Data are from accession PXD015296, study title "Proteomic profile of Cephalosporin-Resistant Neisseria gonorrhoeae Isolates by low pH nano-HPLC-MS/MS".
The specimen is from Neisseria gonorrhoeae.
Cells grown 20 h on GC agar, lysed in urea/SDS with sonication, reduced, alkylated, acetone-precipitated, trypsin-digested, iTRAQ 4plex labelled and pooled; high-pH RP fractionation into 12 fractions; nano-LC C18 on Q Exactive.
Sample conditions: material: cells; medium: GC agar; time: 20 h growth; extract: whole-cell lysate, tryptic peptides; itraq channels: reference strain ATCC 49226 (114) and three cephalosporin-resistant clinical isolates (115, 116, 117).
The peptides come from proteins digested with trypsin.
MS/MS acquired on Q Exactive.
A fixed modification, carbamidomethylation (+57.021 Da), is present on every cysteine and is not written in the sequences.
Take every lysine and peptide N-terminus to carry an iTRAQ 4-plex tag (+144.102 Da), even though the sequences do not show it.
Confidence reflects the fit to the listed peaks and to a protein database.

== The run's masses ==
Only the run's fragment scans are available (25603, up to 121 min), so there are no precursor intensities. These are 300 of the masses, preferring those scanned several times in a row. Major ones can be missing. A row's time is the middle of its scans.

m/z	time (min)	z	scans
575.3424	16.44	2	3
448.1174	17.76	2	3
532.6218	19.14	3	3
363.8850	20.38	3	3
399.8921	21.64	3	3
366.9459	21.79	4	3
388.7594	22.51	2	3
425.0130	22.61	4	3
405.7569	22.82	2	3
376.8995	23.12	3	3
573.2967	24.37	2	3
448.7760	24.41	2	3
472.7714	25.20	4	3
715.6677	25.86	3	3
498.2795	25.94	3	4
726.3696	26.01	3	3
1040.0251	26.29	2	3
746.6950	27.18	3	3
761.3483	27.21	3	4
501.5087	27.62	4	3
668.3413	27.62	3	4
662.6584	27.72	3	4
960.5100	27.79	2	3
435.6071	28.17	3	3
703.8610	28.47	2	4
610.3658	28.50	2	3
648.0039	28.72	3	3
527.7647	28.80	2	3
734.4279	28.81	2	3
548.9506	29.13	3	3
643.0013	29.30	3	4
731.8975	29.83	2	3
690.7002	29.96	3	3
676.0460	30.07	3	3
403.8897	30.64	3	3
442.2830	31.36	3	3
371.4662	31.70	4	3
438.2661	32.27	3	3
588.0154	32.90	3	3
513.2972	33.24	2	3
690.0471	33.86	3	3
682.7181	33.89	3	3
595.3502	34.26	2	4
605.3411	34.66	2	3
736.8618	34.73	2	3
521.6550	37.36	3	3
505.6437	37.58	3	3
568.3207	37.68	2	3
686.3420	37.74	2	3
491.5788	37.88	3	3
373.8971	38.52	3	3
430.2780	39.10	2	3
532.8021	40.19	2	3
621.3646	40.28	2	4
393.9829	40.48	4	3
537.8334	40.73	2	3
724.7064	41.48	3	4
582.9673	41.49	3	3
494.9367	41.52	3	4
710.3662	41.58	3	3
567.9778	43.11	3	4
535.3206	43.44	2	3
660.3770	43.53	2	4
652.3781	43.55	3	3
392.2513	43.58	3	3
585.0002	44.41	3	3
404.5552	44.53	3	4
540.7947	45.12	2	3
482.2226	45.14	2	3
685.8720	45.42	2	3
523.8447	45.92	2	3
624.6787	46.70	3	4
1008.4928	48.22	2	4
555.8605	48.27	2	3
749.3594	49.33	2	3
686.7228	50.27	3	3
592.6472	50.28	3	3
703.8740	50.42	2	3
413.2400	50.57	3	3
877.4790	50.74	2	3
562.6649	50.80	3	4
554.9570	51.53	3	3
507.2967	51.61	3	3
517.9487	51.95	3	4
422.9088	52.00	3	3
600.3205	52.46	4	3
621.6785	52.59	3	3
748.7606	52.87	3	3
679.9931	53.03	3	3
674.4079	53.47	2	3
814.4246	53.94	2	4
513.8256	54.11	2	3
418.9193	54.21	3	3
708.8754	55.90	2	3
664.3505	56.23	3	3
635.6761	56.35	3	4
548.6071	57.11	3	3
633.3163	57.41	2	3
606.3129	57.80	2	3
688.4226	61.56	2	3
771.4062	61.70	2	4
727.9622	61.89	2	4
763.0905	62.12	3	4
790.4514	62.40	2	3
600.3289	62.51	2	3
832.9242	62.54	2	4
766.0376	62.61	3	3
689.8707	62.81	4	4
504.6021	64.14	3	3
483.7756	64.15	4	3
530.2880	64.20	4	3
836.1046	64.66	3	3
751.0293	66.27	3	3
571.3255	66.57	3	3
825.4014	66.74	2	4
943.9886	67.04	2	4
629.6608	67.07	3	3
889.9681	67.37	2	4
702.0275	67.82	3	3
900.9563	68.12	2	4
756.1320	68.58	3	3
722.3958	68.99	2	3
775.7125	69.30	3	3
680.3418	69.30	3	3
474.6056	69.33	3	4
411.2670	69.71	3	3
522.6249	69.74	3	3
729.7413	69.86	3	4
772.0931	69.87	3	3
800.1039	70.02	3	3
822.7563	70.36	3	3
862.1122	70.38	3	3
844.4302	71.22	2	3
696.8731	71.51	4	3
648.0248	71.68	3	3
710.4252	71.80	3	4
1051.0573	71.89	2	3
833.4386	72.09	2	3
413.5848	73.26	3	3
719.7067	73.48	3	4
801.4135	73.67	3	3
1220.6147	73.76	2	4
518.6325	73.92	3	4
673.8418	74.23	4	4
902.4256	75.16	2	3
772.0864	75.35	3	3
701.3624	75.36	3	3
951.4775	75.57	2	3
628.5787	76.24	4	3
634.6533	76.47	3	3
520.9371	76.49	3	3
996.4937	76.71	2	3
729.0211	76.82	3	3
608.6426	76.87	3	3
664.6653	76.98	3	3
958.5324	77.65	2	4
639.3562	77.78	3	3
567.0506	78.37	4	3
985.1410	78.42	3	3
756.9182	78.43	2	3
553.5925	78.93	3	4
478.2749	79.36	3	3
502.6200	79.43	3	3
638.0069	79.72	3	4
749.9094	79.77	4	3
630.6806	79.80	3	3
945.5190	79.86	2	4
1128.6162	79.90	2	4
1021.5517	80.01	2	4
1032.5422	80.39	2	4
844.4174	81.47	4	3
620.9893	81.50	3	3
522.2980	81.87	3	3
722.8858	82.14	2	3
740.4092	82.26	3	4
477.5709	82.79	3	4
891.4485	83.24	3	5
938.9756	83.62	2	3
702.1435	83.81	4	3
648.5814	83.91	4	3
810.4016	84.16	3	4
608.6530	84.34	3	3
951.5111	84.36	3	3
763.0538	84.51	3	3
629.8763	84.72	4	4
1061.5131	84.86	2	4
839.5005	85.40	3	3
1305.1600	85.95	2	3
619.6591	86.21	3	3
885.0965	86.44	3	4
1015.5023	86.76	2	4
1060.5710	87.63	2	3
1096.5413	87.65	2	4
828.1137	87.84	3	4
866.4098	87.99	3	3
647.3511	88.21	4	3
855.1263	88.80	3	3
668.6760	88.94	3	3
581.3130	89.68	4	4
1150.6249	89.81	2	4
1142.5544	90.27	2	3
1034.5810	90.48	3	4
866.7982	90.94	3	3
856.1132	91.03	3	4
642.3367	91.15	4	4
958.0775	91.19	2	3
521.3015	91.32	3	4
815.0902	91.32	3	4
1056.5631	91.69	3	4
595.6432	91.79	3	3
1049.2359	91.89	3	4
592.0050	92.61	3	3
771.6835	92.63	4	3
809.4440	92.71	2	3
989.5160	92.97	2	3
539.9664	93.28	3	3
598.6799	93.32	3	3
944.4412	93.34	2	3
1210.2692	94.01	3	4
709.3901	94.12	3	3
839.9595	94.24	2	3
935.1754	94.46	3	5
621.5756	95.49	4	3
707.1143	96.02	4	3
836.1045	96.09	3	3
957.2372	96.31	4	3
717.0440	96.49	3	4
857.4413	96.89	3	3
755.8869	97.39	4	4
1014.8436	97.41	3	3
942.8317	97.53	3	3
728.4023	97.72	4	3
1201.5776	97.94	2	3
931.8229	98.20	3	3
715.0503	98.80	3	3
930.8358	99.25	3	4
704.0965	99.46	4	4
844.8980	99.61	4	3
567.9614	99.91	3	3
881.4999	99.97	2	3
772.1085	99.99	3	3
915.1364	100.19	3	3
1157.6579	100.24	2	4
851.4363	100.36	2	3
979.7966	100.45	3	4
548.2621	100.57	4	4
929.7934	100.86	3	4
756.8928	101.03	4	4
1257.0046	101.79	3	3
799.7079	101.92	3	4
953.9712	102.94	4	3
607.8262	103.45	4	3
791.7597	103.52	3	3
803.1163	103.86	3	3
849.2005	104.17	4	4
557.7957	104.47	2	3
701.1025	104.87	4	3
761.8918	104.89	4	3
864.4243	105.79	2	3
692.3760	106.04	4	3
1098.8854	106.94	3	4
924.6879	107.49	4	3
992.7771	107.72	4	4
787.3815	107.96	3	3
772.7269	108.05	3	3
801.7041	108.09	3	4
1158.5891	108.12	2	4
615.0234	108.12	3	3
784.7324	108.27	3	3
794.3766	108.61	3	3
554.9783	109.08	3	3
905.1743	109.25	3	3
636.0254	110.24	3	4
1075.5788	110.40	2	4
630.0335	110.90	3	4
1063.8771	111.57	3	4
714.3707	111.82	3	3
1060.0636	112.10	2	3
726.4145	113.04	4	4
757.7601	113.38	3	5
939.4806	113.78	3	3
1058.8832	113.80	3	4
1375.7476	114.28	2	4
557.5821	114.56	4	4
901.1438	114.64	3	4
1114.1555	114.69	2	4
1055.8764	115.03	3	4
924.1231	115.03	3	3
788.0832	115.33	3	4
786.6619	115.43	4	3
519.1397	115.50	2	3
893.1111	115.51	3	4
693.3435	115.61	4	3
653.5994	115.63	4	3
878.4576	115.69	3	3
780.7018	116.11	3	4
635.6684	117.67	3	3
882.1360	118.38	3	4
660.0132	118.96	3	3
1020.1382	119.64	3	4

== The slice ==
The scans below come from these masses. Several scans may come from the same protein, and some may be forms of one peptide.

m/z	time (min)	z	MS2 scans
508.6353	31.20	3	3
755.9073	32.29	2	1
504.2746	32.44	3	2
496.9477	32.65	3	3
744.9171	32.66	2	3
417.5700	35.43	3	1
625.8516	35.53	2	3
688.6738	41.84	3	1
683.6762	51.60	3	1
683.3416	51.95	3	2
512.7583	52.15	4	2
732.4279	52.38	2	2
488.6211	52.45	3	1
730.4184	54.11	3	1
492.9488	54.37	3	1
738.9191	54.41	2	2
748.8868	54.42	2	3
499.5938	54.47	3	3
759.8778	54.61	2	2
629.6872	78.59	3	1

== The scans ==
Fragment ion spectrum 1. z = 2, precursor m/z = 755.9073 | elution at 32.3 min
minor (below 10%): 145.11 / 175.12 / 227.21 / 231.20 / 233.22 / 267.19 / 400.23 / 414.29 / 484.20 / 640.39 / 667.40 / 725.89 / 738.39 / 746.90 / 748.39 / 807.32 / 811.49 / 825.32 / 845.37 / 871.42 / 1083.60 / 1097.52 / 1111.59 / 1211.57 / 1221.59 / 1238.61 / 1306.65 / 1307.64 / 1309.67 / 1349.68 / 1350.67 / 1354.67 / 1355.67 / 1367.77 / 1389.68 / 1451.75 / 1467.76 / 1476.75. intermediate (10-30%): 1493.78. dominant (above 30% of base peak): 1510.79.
Peak annotations: no ion series assigned
Candidates: no confident match

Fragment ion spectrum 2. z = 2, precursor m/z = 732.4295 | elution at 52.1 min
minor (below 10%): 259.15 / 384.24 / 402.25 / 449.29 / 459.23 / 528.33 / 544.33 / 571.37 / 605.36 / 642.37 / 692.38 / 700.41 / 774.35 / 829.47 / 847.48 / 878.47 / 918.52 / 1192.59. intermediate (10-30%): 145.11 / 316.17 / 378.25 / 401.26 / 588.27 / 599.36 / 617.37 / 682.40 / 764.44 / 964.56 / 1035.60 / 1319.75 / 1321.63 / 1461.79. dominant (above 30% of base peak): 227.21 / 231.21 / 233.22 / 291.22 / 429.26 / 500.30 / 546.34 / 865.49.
Peak annotations:
mz,ion
291.22,y1
378.25,y2
449.29,y3
546.34,y4
617.37,y5
764.44,y6
865.49,y7
964.56,y8
1035.60,y9
259.15,b1
316.17,b2
429.26,b3
500.30,b4
599.36,b5
700.41,b6
847.48,b7
918.52,b8
528.33,y4-H2O
682.40,b6-H2O
829.47,b7-H2O
401.26,a3
571.37,a5
145.11,cleaved tag
Candidates:
* NGIAVTFAPASK: very strong, 99%

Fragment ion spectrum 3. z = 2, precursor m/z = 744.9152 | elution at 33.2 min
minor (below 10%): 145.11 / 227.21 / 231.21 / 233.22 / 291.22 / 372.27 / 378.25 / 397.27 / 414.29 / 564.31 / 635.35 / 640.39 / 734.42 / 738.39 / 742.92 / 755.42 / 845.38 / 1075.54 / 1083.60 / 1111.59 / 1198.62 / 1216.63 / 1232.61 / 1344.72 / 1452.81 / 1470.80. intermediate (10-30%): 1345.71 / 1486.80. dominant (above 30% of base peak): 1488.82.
Peak annotations:
mz,ion
291.22,y1
378.25,y2
564.31,y4
635.35,y5
734.42,y6
1075.54,y9
414.29,b2
640.39,b4
755.42,b5
1111.59,b9
1198.62,b10
397.27,b2-NH3
738.39,b5-NH3
1488.82,prec
145.11,cleaved tag
Candidates:
* LRPEDVAGESK: very strong, 99%

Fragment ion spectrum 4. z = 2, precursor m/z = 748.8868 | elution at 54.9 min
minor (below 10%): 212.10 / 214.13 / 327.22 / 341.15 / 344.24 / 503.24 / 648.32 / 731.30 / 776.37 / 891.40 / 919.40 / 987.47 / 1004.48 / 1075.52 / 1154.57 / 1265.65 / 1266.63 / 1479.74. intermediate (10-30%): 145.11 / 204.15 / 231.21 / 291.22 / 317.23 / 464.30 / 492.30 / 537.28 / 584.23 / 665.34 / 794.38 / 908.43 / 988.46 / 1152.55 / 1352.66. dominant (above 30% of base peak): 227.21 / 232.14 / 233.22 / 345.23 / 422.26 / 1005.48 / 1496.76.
Peak annotations:
mz,ion
291.22,y1
422.26,y2
537.28,y3
665.34,y4
794.38,y5
908.43,y6
1005.48,y7
503.24,y7++
1152.55,y8
232.14,b1
345.23,b2
492.30,b3
1075.52,b8
648.32,y4-NH3
776.37,y5-H2O
891.40,y6-NH3
987.47,y7-H2O
988.46,y7-NH3
327.22,b2-H2O
204.15,a1
317.23,a2
464.30,a3
1496.76,prec
212.10,internal PN
341.15,internal PNE
584.23,internal PNEQD
145.11,cleaved tag
Candidates:
* SIFPNEQDMK: very strong, 99%

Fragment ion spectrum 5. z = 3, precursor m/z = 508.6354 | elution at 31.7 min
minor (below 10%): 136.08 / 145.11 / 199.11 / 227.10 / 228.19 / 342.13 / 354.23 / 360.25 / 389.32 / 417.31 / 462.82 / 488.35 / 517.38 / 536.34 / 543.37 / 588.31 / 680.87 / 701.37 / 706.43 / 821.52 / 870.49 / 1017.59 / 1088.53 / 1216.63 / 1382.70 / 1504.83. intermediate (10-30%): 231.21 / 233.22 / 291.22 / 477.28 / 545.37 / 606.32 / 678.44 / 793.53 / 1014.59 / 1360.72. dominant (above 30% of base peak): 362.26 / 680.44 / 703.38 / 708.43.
Peak annotations:
mz,ion
291.22,y1
362.26,y2
477.28,y3
606.32,y4
703.38,y5
417.31,b1
488.35,b2
545.37,b3
708.43,b4
821.52,b5
588.31,y4-H2O
389.32,a1
517.38,a3
680.44,a4
793.53,a5
342.13,internal PED
136.08,Imm-Y
Candidates:
* KAGYLPEDAK: strong, 90%

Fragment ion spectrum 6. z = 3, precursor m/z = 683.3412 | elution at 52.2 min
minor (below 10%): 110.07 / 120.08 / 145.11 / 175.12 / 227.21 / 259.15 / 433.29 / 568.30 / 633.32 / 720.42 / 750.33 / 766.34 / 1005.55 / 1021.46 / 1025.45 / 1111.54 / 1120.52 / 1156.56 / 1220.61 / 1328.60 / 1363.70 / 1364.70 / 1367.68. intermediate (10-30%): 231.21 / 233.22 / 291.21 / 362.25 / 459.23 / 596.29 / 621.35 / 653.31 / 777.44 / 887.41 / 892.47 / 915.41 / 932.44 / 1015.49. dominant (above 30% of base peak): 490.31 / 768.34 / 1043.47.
Peak annotations:
mz,ion
291.21,y1
362.25,y2
433.29,y3
490.31,y4
621.35,y5
720.42,y6
777.44,y7
892.47,y8
1005.55,y9
259.15,b1
459.23,b3
596.29,b4
653.31,b5
768.34,b6
915.41,b7
1043.47,b8
1156.56,b9
1328.60,b11
750.33,b6-H2O
1025.45,b8-H2O
568.30,a4
887.41,a7
110.07,Imm-H
120.08,Imm-F
145.11,cleaved tag
Candidates:
* NAEHGDFQIN[Deamidated]GVMGAAK: very strong, 99%

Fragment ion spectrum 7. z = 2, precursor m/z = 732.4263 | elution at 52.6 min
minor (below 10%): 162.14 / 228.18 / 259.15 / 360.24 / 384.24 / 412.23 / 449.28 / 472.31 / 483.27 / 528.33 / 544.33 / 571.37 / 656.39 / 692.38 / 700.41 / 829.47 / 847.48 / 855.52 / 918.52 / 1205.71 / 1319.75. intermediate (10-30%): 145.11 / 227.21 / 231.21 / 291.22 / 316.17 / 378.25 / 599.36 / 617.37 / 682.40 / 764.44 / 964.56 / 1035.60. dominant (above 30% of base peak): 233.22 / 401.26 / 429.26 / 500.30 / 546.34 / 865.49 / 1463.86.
The same precursor as scan 2. Recurring here: scan 2's y2, y3, y4, y5, y6, y7, y8 and y9.
Peak annotations:
mz,ion
291.22,y1
378.25,y2
449.28,y3
546.34,y4
617.37,y5
764.44,y6
865.49,y7
964.56,y8
1035.60,y9
1205.71,y11
259.15,b1
316.17,b2
429.26,b3
500.30,b4
599.36,b5
700.41,b6
847.48,b7
918.52,b8
360.24,y2-H2O
528.33,y4-H2O
412.23,b3-NH3
483.27,b4-NH3
682.40,b6-H2O
829.47,b7-H2O
401.26,a3
571.37,a5
145.11,cleaved tag
Candidates:
* NGIAVTFAPASK: very strong, 99%

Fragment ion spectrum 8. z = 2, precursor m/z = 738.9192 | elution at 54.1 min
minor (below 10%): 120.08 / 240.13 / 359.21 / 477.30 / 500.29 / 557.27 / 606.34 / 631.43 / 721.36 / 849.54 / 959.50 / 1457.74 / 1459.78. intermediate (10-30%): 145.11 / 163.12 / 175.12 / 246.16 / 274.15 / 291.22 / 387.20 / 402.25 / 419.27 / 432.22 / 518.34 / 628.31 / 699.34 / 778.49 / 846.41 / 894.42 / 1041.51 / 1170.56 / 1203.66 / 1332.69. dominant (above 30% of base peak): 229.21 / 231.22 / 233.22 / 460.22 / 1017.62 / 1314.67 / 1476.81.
Peak annotations:
mz,ion
291.22,y1
419.27,y2
518.34,y3
631.43,y4
778.49,y5
849.54,y6
1017.62,y8
274.15,b1
460.22,b3
557.27,b4
628.31,b5
699.34,b6
846.41,b7
959.50,b8
402.25,y2-NH3
246.16,a1
432.22,a3
240.13,internal PAA
387.20,internal PAAF
500.29,internal PAAFI
120.08,Imm-F
145.11,cleaved tag
Candidates:
* EGEPAAFIVQK: very strong, 99%

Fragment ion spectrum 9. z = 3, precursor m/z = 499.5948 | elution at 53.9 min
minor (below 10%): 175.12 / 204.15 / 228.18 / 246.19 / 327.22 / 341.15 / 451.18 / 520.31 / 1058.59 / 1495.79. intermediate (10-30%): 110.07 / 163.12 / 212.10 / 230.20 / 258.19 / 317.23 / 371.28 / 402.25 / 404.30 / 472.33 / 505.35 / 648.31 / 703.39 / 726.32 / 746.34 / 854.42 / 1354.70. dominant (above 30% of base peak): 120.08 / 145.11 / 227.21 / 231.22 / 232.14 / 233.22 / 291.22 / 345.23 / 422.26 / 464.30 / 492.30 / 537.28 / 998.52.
The same neutral mass as scan 4, at another charge. Recurring here: scan 4's b1, b2, b3, y1, y2 and y3.
Peak annotations:
mz,ion
291.22,y1
422.26,y2
537.28,y3
232.14,b1
345.23,b2
492.30,b3
703.39,b5
648.31,y4-NH3
327.22,b2-H2O
204.15,a1
317.23,a2
464.30,a3
212.10,internal PN
341.15,internal PNE
120.08,Imm-F
145.11,cleaved tag
Candidates:
* SIFPNEQDMK: very strong, 99%

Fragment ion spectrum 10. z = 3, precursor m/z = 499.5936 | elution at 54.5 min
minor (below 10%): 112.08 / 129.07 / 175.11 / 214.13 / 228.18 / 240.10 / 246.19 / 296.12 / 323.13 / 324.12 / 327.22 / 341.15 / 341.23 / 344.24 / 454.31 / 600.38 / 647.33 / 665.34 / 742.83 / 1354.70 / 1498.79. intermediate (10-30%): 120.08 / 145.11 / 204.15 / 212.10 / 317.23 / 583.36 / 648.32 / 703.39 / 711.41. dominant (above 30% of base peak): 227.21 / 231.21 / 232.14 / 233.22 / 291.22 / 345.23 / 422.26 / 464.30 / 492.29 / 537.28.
The same neutral mass as scan 4, at another charge and at about the same time. Recurring here: scan 4's b1, b2, b3, y1, y2, y3 and y4.
Peak annotations:
mz,ion
291.22,y1
422.26,y2
537.28,y3
665.34,y4
232.14,b1
345.23,b2
492.29,b3
703.39,b5
647.33,y4-H2O
648.32,y4-NH3
327.22,b2-H2O
204.15,a1
317.23,a2
464.30,a3
212.10,internal PN
323.13,internal PNE-H2O
341.15,internal PNE
120.08,Imm-F
145.11,cleaved tag
Candidates:
* SIFPNEQDMK: very strong, 99%

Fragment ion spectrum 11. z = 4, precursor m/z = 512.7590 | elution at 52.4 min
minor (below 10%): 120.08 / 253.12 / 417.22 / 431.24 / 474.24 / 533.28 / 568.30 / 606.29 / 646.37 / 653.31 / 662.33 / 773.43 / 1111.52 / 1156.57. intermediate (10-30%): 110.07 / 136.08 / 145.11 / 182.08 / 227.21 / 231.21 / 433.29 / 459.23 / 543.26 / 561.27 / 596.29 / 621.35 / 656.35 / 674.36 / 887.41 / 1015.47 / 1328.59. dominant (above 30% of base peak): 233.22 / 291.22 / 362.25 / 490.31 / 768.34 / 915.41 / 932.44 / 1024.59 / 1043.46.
Same neutral mass as scan 6, in a different charge state and at about the same time. Shared peaks include scan 6's b7, b8, b11, y1, y2, y3, y4 and y5.
Peak annotations:
mz,ion
291.22,y1
362.25,y2
433.29,y3
490.31,y4
621.35,y5
459.23,b3
596.29,b4
653.31,b5
768.34,b6
915.41,b7
1043.46,b8
1328.59,b11
431.24,a3
887.41,a7
1015.47,a8
110.07,Imm-H
120.08,Imm-F
145.11,cleaved tag
Candidates:
* NAEHGDFQIN[Deamidated]GVMGAAK: strong, 90%

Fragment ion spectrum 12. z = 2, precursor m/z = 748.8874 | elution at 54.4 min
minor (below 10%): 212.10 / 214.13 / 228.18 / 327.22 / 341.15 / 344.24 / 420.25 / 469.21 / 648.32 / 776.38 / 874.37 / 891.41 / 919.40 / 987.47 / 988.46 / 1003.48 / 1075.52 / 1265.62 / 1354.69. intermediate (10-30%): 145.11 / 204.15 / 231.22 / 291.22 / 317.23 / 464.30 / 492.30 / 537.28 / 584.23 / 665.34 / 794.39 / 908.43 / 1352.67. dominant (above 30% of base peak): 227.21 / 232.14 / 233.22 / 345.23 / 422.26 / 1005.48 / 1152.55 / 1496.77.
The same precursor as scan 4. The peaks in common include that scan's y1, y2, y3, y4, y5, y6, y7 and y8.
Peak annotations:
mz,ion
291.22,y1
422.26,y2
537.28,y3
665.34,y4
794.39,y5
908.43,y6
1005.48,y7
1152.55,y8
232.14,b1
345.23,b2
492.30,b3
1075.52,b8
648.32,y4-NH3
776.38,y5-H2O
891.41,y6-NH3
987.47,y7-H2O
988.46,y7-NH3
327.22,b2-H2O
204.15,a1
317.23,a2
464.30,a3
1496.77,prec
212.10,internal PN
341.15,internal PNE
469.21,internal PNEQ
584.23,internal PNEQD
145.11,cleaved tag
Candidates:
* SIFPNEQDMK: very strong, 99%

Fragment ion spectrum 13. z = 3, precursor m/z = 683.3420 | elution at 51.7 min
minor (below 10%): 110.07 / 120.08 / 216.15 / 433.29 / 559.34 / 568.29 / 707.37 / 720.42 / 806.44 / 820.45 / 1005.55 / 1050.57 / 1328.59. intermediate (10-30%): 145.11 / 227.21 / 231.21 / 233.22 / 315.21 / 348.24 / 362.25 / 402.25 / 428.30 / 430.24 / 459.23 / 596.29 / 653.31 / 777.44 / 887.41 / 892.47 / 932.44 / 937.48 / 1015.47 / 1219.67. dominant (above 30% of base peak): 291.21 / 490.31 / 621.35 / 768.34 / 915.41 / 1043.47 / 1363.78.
The same precursor as scan 6. The peaks in common include that scan's y2, y3, y4, y5, y6, y7, y8 and y9.
Peak annotations:
mz,ion
291.21,y1
362.25,y2
433.29,y3
490.31,y4
621.35,y5
720.42,y6
777.44,y7
892.47,y8
1005.55,y9
459.23,b3
596.29,b4
653.31,b5
768.34,b6
915.41,b7
1043.47,b8
1328.59,b11
568.29,a4
887.41,a7
1015.47,a8
110.07,Imm-H
120.08,Imm-F
145.11,cleaved tag
Candidates:
* NAEHGDFQIN[Deamidated]GVMGAAK: very strong, 98%

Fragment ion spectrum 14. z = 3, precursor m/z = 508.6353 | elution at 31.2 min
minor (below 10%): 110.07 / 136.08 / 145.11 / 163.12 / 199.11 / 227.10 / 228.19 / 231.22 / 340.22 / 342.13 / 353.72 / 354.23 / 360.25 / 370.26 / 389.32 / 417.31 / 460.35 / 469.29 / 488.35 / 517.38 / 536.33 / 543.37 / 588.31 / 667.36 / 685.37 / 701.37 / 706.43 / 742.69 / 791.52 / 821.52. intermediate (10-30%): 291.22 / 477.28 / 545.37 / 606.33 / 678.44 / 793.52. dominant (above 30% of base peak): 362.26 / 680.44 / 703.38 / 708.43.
Same precursor as scan 5. Shared peaks include that scan's b3, b4, b5, y1, y2, y3, y4 and y5.
Peak annotations:
mz,ion
291.22,y1
362.26,y2
477.28,y3
606.33,y4
703.38,y5
417.31,b1
488.35,b2
545.37,b3
708.43,b4
821.52,b5
588.31,y4-H2O
685.37,y5-H2O
389.32,a1
460.35,a2
517.38,a3
680.44,a4
793.52,a5
199.11,internal PE-CO
227.10,internal PE
342.13,internal PED
136.08,Imm-Y
Candidates:
* KAGYLPEDAK: strong, 90%

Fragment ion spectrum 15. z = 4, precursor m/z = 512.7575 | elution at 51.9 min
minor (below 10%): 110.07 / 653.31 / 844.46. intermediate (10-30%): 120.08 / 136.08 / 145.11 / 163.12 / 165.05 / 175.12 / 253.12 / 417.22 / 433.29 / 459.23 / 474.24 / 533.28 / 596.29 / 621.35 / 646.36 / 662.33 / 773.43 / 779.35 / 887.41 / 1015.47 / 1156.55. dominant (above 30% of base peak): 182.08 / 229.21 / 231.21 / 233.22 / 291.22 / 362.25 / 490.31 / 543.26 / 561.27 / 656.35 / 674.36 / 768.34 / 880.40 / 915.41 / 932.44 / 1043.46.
The same neutral mass as scan 6, at another charge and at about the same time. Shared peaks include that scan's b7, b8, b9, y1, y2, y3, y4 and y5.
Peak annotations:
mz,ion
291.22,y1
362.25,y2
433.29,y3
490.31,y4
621.35,y5
459.23,b3
596.29,b4
653.31,b5
768.34,b6
915.41,b7
1043.46,b8
1156.55,b9
887.41,a7
1015.47,a8
110.07,Imm-H
120.08,Imm-F
145.11,cleaved tag
Candidates:
* NAEHGDFQIN[Deamidated]GVMGAAK: strong, 90%

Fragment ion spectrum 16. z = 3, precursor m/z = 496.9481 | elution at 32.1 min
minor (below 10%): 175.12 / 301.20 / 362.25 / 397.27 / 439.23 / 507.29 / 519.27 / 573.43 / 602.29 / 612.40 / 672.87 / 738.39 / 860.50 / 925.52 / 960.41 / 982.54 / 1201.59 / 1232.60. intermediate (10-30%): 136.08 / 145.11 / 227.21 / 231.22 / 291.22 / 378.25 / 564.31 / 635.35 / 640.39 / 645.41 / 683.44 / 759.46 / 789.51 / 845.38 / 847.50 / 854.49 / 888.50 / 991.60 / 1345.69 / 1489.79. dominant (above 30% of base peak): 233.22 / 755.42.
Same neutral mass as scan 3, in a different charge state. Recurring here: scan 3's b4, b5, y1, y2, y4 and y5.
Peak annotations:
mz,ion
291.22,y1
378.25,y2
507.29,y3
564.31,y4
635.35,y5
640.39,b4
755.42,b5
925.52,b7
982.54,b8
397.27,b2-NH3
738.39,b5-NH3
612.40,a4
145.11,cleaved tag
Candidates:
* LRPEDVAGESK: very strong, 99%
Likely also present: LKDNEYYTR (3+), giving y1 175.12, y3 439.23, y4 602.29, b4 759.46, y6 845.38, b5 888.50, y7 960.41, y8 1232.60

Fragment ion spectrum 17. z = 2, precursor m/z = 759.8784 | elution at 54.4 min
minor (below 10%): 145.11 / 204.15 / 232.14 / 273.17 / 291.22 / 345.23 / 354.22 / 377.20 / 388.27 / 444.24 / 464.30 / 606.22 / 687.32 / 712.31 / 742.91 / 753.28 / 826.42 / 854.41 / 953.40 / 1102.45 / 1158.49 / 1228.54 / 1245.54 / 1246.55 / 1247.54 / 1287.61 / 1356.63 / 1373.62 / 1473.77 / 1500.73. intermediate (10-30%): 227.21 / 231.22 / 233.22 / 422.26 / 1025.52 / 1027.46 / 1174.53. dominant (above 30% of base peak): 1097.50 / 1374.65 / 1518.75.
Compared with scan 9, the neutral mass is about 21.98 Da heavier. Recurring here: that scan's b1, b2, y1 and y2.
Peak annotations:
mz,ion
291.22,y1
422.26,y2
1027.46,y7
1174.53,y8
1287.61,y9
232.14,b1
345.23,b2
854.41,b6
1097.50,b8
1228.54,b9
204.15,a1
464.30,a3
826.42,a6
1518.75,prec
606.22,internal PNE[Cation:Na]QD
145.11,cleaved tag
Candidates:
* SIFPNEQDMK and a sodium ion in place of a proton (+21.982 Da), position not fixed by the fragments: strong, 90%

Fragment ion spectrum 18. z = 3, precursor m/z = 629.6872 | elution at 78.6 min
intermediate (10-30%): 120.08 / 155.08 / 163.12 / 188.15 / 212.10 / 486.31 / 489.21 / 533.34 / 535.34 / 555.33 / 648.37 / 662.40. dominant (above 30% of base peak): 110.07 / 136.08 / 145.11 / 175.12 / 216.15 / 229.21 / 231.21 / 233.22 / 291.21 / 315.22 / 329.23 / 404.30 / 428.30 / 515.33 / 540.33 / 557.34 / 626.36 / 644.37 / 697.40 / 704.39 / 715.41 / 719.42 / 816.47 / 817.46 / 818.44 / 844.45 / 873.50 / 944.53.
Peak annotations:
mz,ion
175.12,y1
515.33,y4
662.40,y5
719.42,y6
816.47,y7
873.50,y8
944.53,y9
216.15,b1
315.22,b2
428.30,b3
557.34,b4
644.37,b5
715.41,b6
844.45,b7
626.36,b5-H2O
697.40,b6-H2O
188.15,a1
155.08,internal GP
212.10,internal GPG
120.08,Imm-F
145.11,cleaved tag
Candidates:
* AVIESAEVAGPGFINLR: very strong, 99%

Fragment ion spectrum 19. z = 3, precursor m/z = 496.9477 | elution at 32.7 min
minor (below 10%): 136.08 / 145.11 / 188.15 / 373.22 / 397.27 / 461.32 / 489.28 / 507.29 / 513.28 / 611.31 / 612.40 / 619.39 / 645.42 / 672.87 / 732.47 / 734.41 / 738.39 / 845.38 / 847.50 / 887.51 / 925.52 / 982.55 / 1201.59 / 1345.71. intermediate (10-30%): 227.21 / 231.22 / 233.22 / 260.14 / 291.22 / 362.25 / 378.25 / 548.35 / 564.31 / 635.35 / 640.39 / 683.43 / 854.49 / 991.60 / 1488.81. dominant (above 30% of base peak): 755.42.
Same precursor as scan 16. Recurring here: that scan's b5, b7, b8, y1, y2, y3, y4 and y5.
Peak annotations:
mz,ion
291.22,y1
378.25,y2
507.29,y3
564.31,y4
635.35,y5
640.39,b4
755.42,b5
854.49,b6
925.52,b7
982.55,b8
489.28,y3-H2O
397.27,b2-NH3
738.39,b5-NH3
145.11,cleaved tag
Candidates:
* LRPEDVAGESK: very strong, 99%

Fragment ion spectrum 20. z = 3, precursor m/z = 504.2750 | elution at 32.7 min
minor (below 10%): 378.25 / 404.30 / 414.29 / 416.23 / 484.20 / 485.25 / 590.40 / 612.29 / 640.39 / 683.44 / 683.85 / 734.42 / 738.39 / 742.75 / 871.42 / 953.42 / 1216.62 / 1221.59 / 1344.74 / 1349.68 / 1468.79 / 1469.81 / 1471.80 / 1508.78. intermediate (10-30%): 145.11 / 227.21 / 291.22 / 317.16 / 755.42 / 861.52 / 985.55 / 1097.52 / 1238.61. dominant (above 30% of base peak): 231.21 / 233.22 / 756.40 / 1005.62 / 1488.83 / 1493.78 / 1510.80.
Relative to scan 16, this peptide measures about 21.98 Da heavier. The peaks in common include scan 16's b4, b5, y1 and y2.
Peak annotations:
mz,ion
291.22,y1
378.25,y2
756.40,y6
871.42,y7
1097.52,y9
414.29,b2
640.39,b4
755.42,b5
738.39,b5-NH3
1510.80,prec
145.11,cleaved tag
Candidates:
* LRPEDVAGESK with a sodium ion in place of a proton (+21.982 Da); the site is not settled: strong, 90%

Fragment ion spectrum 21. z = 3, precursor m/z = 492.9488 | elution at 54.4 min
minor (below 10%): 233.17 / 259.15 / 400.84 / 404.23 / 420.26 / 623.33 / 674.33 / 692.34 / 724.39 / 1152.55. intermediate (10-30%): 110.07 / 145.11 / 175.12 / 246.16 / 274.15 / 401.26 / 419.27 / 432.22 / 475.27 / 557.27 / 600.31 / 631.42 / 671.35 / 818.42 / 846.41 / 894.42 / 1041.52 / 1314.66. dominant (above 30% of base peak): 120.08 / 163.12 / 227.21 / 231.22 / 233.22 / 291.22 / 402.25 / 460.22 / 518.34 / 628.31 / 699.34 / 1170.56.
The same neutral mass as scan 8, in a different charge state and at about the same time. Recurring here: that scan's b4, b5, b6, b7, y1, y2, y3 and y4.
Peak annotations:
mz,ion
291.22,y1
419.27,y2
518.34,y3
631.42,y4
274.15,b1
460.22,b3
557.27,b4
628.31,b5
699.34,b6
846.41,b7
401.26,y2-H2O
402.25,y2-NH3
246.16,a1
432.22,a3
600.31,a5
671.35,a6
818.42,a7
120.08,Imm-F
145.11,cleaved tag
Candidates:
* EGEPAAFIVQK: very strong, 99%

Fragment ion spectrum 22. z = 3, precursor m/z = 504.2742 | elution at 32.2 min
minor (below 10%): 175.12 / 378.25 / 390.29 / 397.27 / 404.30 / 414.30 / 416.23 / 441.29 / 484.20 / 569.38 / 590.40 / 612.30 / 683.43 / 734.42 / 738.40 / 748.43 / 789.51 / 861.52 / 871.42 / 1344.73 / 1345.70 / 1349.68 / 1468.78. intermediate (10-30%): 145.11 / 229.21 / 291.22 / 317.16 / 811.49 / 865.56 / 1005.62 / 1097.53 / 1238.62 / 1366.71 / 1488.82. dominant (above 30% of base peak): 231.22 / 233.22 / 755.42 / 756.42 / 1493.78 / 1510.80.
Same precursor as scan 20. The peaks in common include that scan's b2, b5, y1, y2, y7 and y9.
Peak annotations:
mz,ion
291.22,y1
378.25,y2
871.42,y7
1097.53,y9
414.30,b2
755.42,b5
397.27,b2-NH3
738.40,b5-NH3
1510.80,prec
145.11,cleaved tag
Candidates:
* LRPEDVAGESK, carrying a sodium ion in place of a proton (+21.982 Da) at an undetermined site: strong, 90%

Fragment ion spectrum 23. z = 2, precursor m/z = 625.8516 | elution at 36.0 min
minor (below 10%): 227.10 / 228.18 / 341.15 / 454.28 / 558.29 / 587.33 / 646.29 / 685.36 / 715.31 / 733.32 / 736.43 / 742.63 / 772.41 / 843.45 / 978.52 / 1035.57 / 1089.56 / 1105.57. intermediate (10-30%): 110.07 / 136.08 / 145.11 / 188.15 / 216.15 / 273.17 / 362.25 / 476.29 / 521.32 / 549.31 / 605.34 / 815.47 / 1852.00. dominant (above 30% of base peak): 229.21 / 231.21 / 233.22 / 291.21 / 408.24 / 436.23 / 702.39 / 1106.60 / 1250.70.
Peak annotations:
mz,ion
291.21,y1
362.25,y2
476.29,y3
605.34,y4
702.39,y5
815.47,y6
408.24,y6++
216.15,b1
273.17,b2
436.23,b3
549.31,b4
587.33,y4-H2O
685.36,y5-NH3
188.15,a1
521.32,a4
1250.70,prec
227.10,internal PE
341.15,internal PEN
136.08,Imm-Y
145.11,cleaved tag
Candidates:
* AGYLPENAK: very strong, 99%

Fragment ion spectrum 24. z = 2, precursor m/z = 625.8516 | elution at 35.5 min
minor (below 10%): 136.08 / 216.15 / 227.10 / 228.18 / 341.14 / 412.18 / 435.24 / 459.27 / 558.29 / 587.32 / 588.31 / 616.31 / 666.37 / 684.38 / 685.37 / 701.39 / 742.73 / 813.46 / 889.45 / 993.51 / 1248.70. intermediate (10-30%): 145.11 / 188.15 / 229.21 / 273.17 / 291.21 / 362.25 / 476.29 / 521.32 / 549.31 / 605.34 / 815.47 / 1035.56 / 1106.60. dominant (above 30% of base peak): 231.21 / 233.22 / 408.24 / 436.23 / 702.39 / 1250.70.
The same precursor as scan 23. Shared peaks include scan 23's b4, y1, y2, y3, y4, y5, y6 and y6++.
Peak annotations:
mz,ion
291.21,y1
362.25,y2
476.29,y3
605.34,y4
702.39,y5
815.47,y6
408.24,y6++
1035.56,y8
216.15,b1
273.17,b2
436.23,b3
549.31,b4
889.45,b7
459.27,y3-NH3
587.32,y4-H2O
588.31,y4-NH3
684.38,y5-H2O
685.37,y5-NH3
188.15,a1
521.32,a4
1250.70,prec
227.10,internal PE
341.14,internal PEN
412.18,internal PENA
136.08,Imm-Y
145.11,cleaved tag
Candidates:
* AGYLPENAK: very strong, 99%

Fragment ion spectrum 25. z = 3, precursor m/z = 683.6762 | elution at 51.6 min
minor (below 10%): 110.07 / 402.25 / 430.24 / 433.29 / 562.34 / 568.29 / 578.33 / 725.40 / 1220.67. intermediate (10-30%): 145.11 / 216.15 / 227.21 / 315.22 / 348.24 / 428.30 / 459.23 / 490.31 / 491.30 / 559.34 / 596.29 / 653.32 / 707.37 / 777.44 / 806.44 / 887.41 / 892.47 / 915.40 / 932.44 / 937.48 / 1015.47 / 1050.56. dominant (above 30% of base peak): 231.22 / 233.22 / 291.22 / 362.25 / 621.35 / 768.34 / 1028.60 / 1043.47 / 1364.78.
Peak annotations:
mz,ion
291.22,y1
362.25,y2
433.29,y3
490.31,y4
621.35,y5
777.44,y7
892.47,y8
459.23,b3
596.29,b4
653.32,b5
768.34,b6
915.40,b7
1043.47,b8
568.29,a4
887.41,a7
1015.47,a8
110.07,Imm-H
145.11,cleaved tag
Candidates:
* NAEHGDFQIN[Deamidated]GVMGAAK at M+1: strong, 90%

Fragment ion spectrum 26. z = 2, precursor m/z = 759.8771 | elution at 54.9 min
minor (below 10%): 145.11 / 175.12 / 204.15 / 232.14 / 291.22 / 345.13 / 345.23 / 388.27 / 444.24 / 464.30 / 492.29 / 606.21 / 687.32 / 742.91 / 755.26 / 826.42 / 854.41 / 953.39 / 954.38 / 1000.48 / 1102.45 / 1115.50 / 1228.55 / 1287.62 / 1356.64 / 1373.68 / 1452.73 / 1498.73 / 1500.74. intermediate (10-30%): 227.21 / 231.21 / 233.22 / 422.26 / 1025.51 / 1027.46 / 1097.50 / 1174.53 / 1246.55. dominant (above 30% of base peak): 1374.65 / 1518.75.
The same precursor as scan 17. Shared peaks include that scan's b2, b8, b9, y1, y2, y7, y8 and y9.
Peak annotations:
mz,ion
291.22,y1
422.26,y2
1027.46,y7
1174.53,y8
1287.62,y9
232.14,b1
345.23,b2
492.29,b3
1097.50,b8
1228.55,b9
204.15,a1
464.30,a3
1518.75,prec
606.21,internal PNE[Cation:Na]QD
145.11,cleaved tag
Candidates:
* SIFPNEQDMK and a sodium ion in place of a proton (+21.982 Da), position not fixed by the fragments: strong, 90%

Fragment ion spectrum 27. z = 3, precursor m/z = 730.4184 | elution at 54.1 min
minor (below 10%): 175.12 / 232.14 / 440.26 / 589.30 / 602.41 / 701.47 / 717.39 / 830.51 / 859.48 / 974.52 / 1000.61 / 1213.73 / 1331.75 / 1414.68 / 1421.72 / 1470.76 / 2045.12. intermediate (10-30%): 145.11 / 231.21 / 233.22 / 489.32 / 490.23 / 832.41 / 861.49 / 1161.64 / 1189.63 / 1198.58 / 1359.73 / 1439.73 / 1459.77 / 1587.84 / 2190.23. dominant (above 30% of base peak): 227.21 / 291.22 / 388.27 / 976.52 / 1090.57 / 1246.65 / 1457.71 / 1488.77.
Peak annotations:
mz,ion
291.22,y1
388.27,y2
489.32,y3
602.41,y4
701.47,y5
830.51,y6
1000.61,y8
1213.73,y10
232.14,b1
490.23,b3
589.30,b4
861.49,b5
976.52,b6
1090.57,b7
1189.63,b8
1246.65,b9
1359.73,b10
1488.77,b11
1587.84,b12
1470.76,b11-H2O
1161.64,a8
1331.75,a10
145.11,cleaved tag
Candidates:
* SEEVKN[Deamidated]NVGIEVLTPK: very strong, 98%

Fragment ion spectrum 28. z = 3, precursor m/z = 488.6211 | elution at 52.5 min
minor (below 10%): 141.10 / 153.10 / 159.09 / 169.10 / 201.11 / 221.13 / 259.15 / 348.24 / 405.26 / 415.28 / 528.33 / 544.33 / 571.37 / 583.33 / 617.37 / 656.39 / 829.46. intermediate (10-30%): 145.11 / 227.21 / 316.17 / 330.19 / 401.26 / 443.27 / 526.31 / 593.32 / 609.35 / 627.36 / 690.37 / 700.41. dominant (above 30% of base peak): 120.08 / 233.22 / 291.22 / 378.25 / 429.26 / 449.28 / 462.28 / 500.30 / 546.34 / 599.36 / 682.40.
Same neutral mass as scan 2, at another charge and at about the same time. The peaks in common include scan 2's b4, b5, b6, y1, y2, y3, y4 and y5.
Peak annotations:
mz,ion
291.22,y1
378.25,y2
449.28,y3
546.34,y4
617.37,y5
259.15,b1
316.17,b2
429.26,b3
500.30,b4
599.36,b5
700.41,b6
528.33,y4-H2O
682.40,b6-H2O
829.46,b7-H2O
401.26,a3
571.37,a5
141.10,internal AP-CO
169.10,internal AP
120.08,Imm-F
145.11,cleaved tag
Candidates:
* NGIAVTFAPASK: very strong, 99%

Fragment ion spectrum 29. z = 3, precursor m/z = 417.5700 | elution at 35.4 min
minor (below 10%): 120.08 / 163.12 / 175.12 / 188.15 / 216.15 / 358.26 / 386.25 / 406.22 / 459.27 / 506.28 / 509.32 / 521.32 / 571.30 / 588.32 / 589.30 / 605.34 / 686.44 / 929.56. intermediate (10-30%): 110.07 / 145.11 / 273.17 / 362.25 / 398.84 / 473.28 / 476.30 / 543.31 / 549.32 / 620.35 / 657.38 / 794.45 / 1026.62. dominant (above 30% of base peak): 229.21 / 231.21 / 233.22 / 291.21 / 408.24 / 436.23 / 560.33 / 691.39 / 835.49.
The same neutral mass as scan 23, in a different charge state. Recurring here: that scan's b2, b3, b4, y1, y2, y3, y4 and y6++.
Peak annotations:
mz,ion
291.21,y1
362.25,y2
476.30,y3
605.34,y4
408.24,y6++
216.15,b1
273.17,b2
436.23,b3
549.32,b4
459.27,y3-NH3
588.32,y4-NH3
188.15,a1
521.32,a4
145.11,cleaved tag
Candidates:
* AGYLPENAK: very strong, 99%

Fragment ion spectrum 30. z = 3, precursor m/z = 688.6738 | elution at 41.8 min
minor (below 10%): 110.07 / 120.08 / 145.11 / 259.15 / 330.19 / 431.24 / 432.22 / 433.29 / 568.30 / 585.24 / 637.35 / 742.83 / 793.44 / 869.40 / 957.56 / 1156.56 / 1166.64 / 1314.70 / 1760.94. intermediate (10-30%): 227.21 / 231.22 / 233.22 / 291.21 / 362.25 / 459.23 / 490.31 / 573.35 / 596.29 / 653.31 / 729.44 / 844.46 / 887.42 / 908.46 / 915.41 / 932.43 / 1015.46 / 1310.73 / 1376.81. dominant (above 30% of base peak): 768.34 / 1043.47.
Relative to scan 11, this peptide measures about 15.99 Da heavier. Recurring here: that scan's b5, b6, b7, b8, y1, y2, y3 and y4. Moved by the same mass: scan 11's y5 to 637.35.
Peak annotations:
mz,ion
291.21,y1
362.25,y2
433.29,y3
490.31,y4
637.35,y5
793.44,y7
908.46,y8
259.15,b1
330.19,b2
459.23,b3
596.29,b4
653.31,b5
768.34,b6
915.41,b7
1043.47,b8
1156.56,b9
573.35,y5-CH4SO
729.44,y7-CH4SO
844.46,y8-CH4SO
431.24,a3
568.30,a4
887.42,a7
110.07,Imm-H
120.08,Imm-F
145.11,cleaved tag
Candidates:
* NAEHGDFQIN[Deamidated]GVM[Oxidation]GAAK: very strong, 99%

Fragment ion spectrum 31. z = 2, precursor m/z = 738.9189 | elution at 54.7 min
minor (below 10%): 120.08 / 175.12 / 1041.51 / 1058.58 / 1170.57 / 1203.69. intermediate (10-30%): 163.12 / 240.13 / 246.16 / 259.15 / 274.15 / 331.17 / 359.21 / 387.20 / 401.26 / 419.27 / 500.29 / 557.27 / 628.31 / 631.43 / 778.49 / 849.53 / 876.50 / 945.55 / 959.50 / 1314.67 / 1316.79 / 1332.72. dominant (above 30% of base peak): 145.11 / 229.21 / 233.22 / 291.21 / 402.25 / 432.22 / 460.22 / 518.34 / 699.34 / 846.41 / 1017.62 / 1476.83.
The same precursor as scan 8. The peaks in common include scan 8's b8, y1, y2, y3, y4, y5, y6 and y8.
Peak annotations:
mz,ion
291.21,y1
419.27,y2
518.34,y3
631.43,y4
778.49,y5
849.53,y6
1017.62,y8
1203.69,y10
274.15,b1
331.17,b2
460.22,b3
557.27,b4
628.31,b5
699.34,b6
846.41,b7
959.50,b8
401.26,y2-H2O
402.25,y2-NH3
246.16,a1
432.22,a3
1476.83,prec
240.13,internal PAA
387.20,internal PAAF
500.29,internal PAAFI
120.08,Imm-F
145.11,cleaved tag
Candidates:
* EGEPAAFIVQK: very strong, 99%

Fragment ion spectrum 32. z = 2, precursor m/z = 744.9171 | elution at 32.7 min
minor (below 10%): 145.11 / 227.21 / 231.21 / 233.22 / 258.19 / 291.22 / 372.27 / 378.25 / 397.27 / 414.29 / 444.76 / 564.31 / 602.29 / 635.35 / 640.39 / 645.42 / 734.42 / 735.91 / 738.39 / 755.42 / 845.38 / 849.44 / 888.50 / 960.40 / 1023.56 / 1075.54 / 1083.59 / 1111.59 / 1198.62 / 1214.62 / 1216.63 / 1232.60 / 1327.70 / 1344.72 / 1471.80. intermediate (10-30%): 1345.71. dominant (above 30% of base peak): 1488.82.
Same neutral mass as scan 19, in a different charge state and at about the same time. Shared peaks include scan 19's b4, b5, y1, y2, y4 and y5.
Peak annotations:
mz,ion
291.22,y1
378.25,y2
564.31,y4
635.35,y5
734.42,y6
849.44,y7
1075.54,y9
258.19,b1
414.29,b2
640.39,b4
755.42,b5
1111.59,b9
1198.62,b10
1214.62,y10-NH3
397.27,b2-NH3
738.39,b5-NH3
1083.59,a9
735.91,prec-H2O++
1488.82,prec
145.11,cleaved tag
Candidates:
* LRPEDVAGESK: very strong, 99%
Likely also present: LKDNEYYTR (2+), giving y4 602.29, b3 645.42, y6 845.38, b5 888.50, y7 960.40, y8 1232.60

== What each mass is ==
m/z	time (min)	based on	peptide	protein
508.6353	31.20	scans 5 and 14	KAGYLPEDAK	argS
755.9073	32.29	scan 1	unlabelled	-
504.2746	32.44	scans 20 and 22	LRPEDVAGESK plus a sodium ion in place of a proton (+21.982 Da), site not determined	argS
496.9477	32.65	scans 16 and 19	LRPEDVAGESK	argS
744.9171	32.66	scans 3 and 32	LRPEDVAGESK	argS
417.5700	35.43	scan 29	AGYLPENAK	a variant or close relative of argS
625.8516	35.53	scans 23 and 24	AGYLPENAK	a variant or close relative of argS
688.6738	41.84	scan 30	NAEHGDFQIN[Deamidated]GVM[Oxidation]GAAK	argS
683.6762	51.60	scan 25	NAEHGDFQIN[Deamidated]GVMGAAK at M+1	argS
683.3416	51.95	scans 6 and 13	NAEHGDFQIN[Deamidated]GVMGAAK	argS
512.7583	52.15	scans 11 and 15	NAEHGDFQIN[Deamidated]GVMGAAK	argS
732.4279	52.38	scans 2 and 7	NGIAVTFAPASK	Putrescine-binding periplasmic protein (A0AB74EQN8)
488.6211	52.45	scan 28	NGIAVTFAPASK	Putrescine-binding periplasmic protein (A0AB74EQN8)
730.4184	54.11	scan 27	SEEVKN[Deamidated]NVGIEVLTPK	Putrescine-binding periplasmic protein (A0AB74EQN8)
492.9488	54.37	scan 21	EGEPAAFIVQK	argS
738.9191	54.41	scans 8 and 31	EGEPAAFIVQK	argS
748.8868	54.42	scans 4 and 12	SIFPNEQDMK	Putrescine-binding periplasmic protein (A0AB74EQN8)
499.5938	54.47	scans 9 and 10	SIFPNEQDMK	Putrescine-binding periplasmic protein (A0AB74EQN8)
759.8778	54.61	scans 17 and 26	SIFPNEQDMK with a sodium ion in place of a proton (+21.982 Da); the site is not settled	Putrescine-binding periplasmic protein (A0AB74EQN8)
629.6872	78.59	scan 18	AVIESAEVAGPGFINLR	argS

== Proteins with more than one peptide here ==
- Scans 2, 4, 7, 9, 10, 12, 17, 26, 27 and 28: 3 peptides of Putrescine-binding periplasmic protein (ESCNG_210005, A0AB74EQN8). These scans cover residues 283-298, 335-346 and 361-370 of its 398 residues.
- Scans 3, 5, 6, 8, 11, 13, 14, 15, 16, 18, 19, 20, 21, 22, 23, 24, 25, 29, 30, 31 and 32: 6 peptides of Arginine--tRNA ligase (argS, Q5F835) or of its close relatives.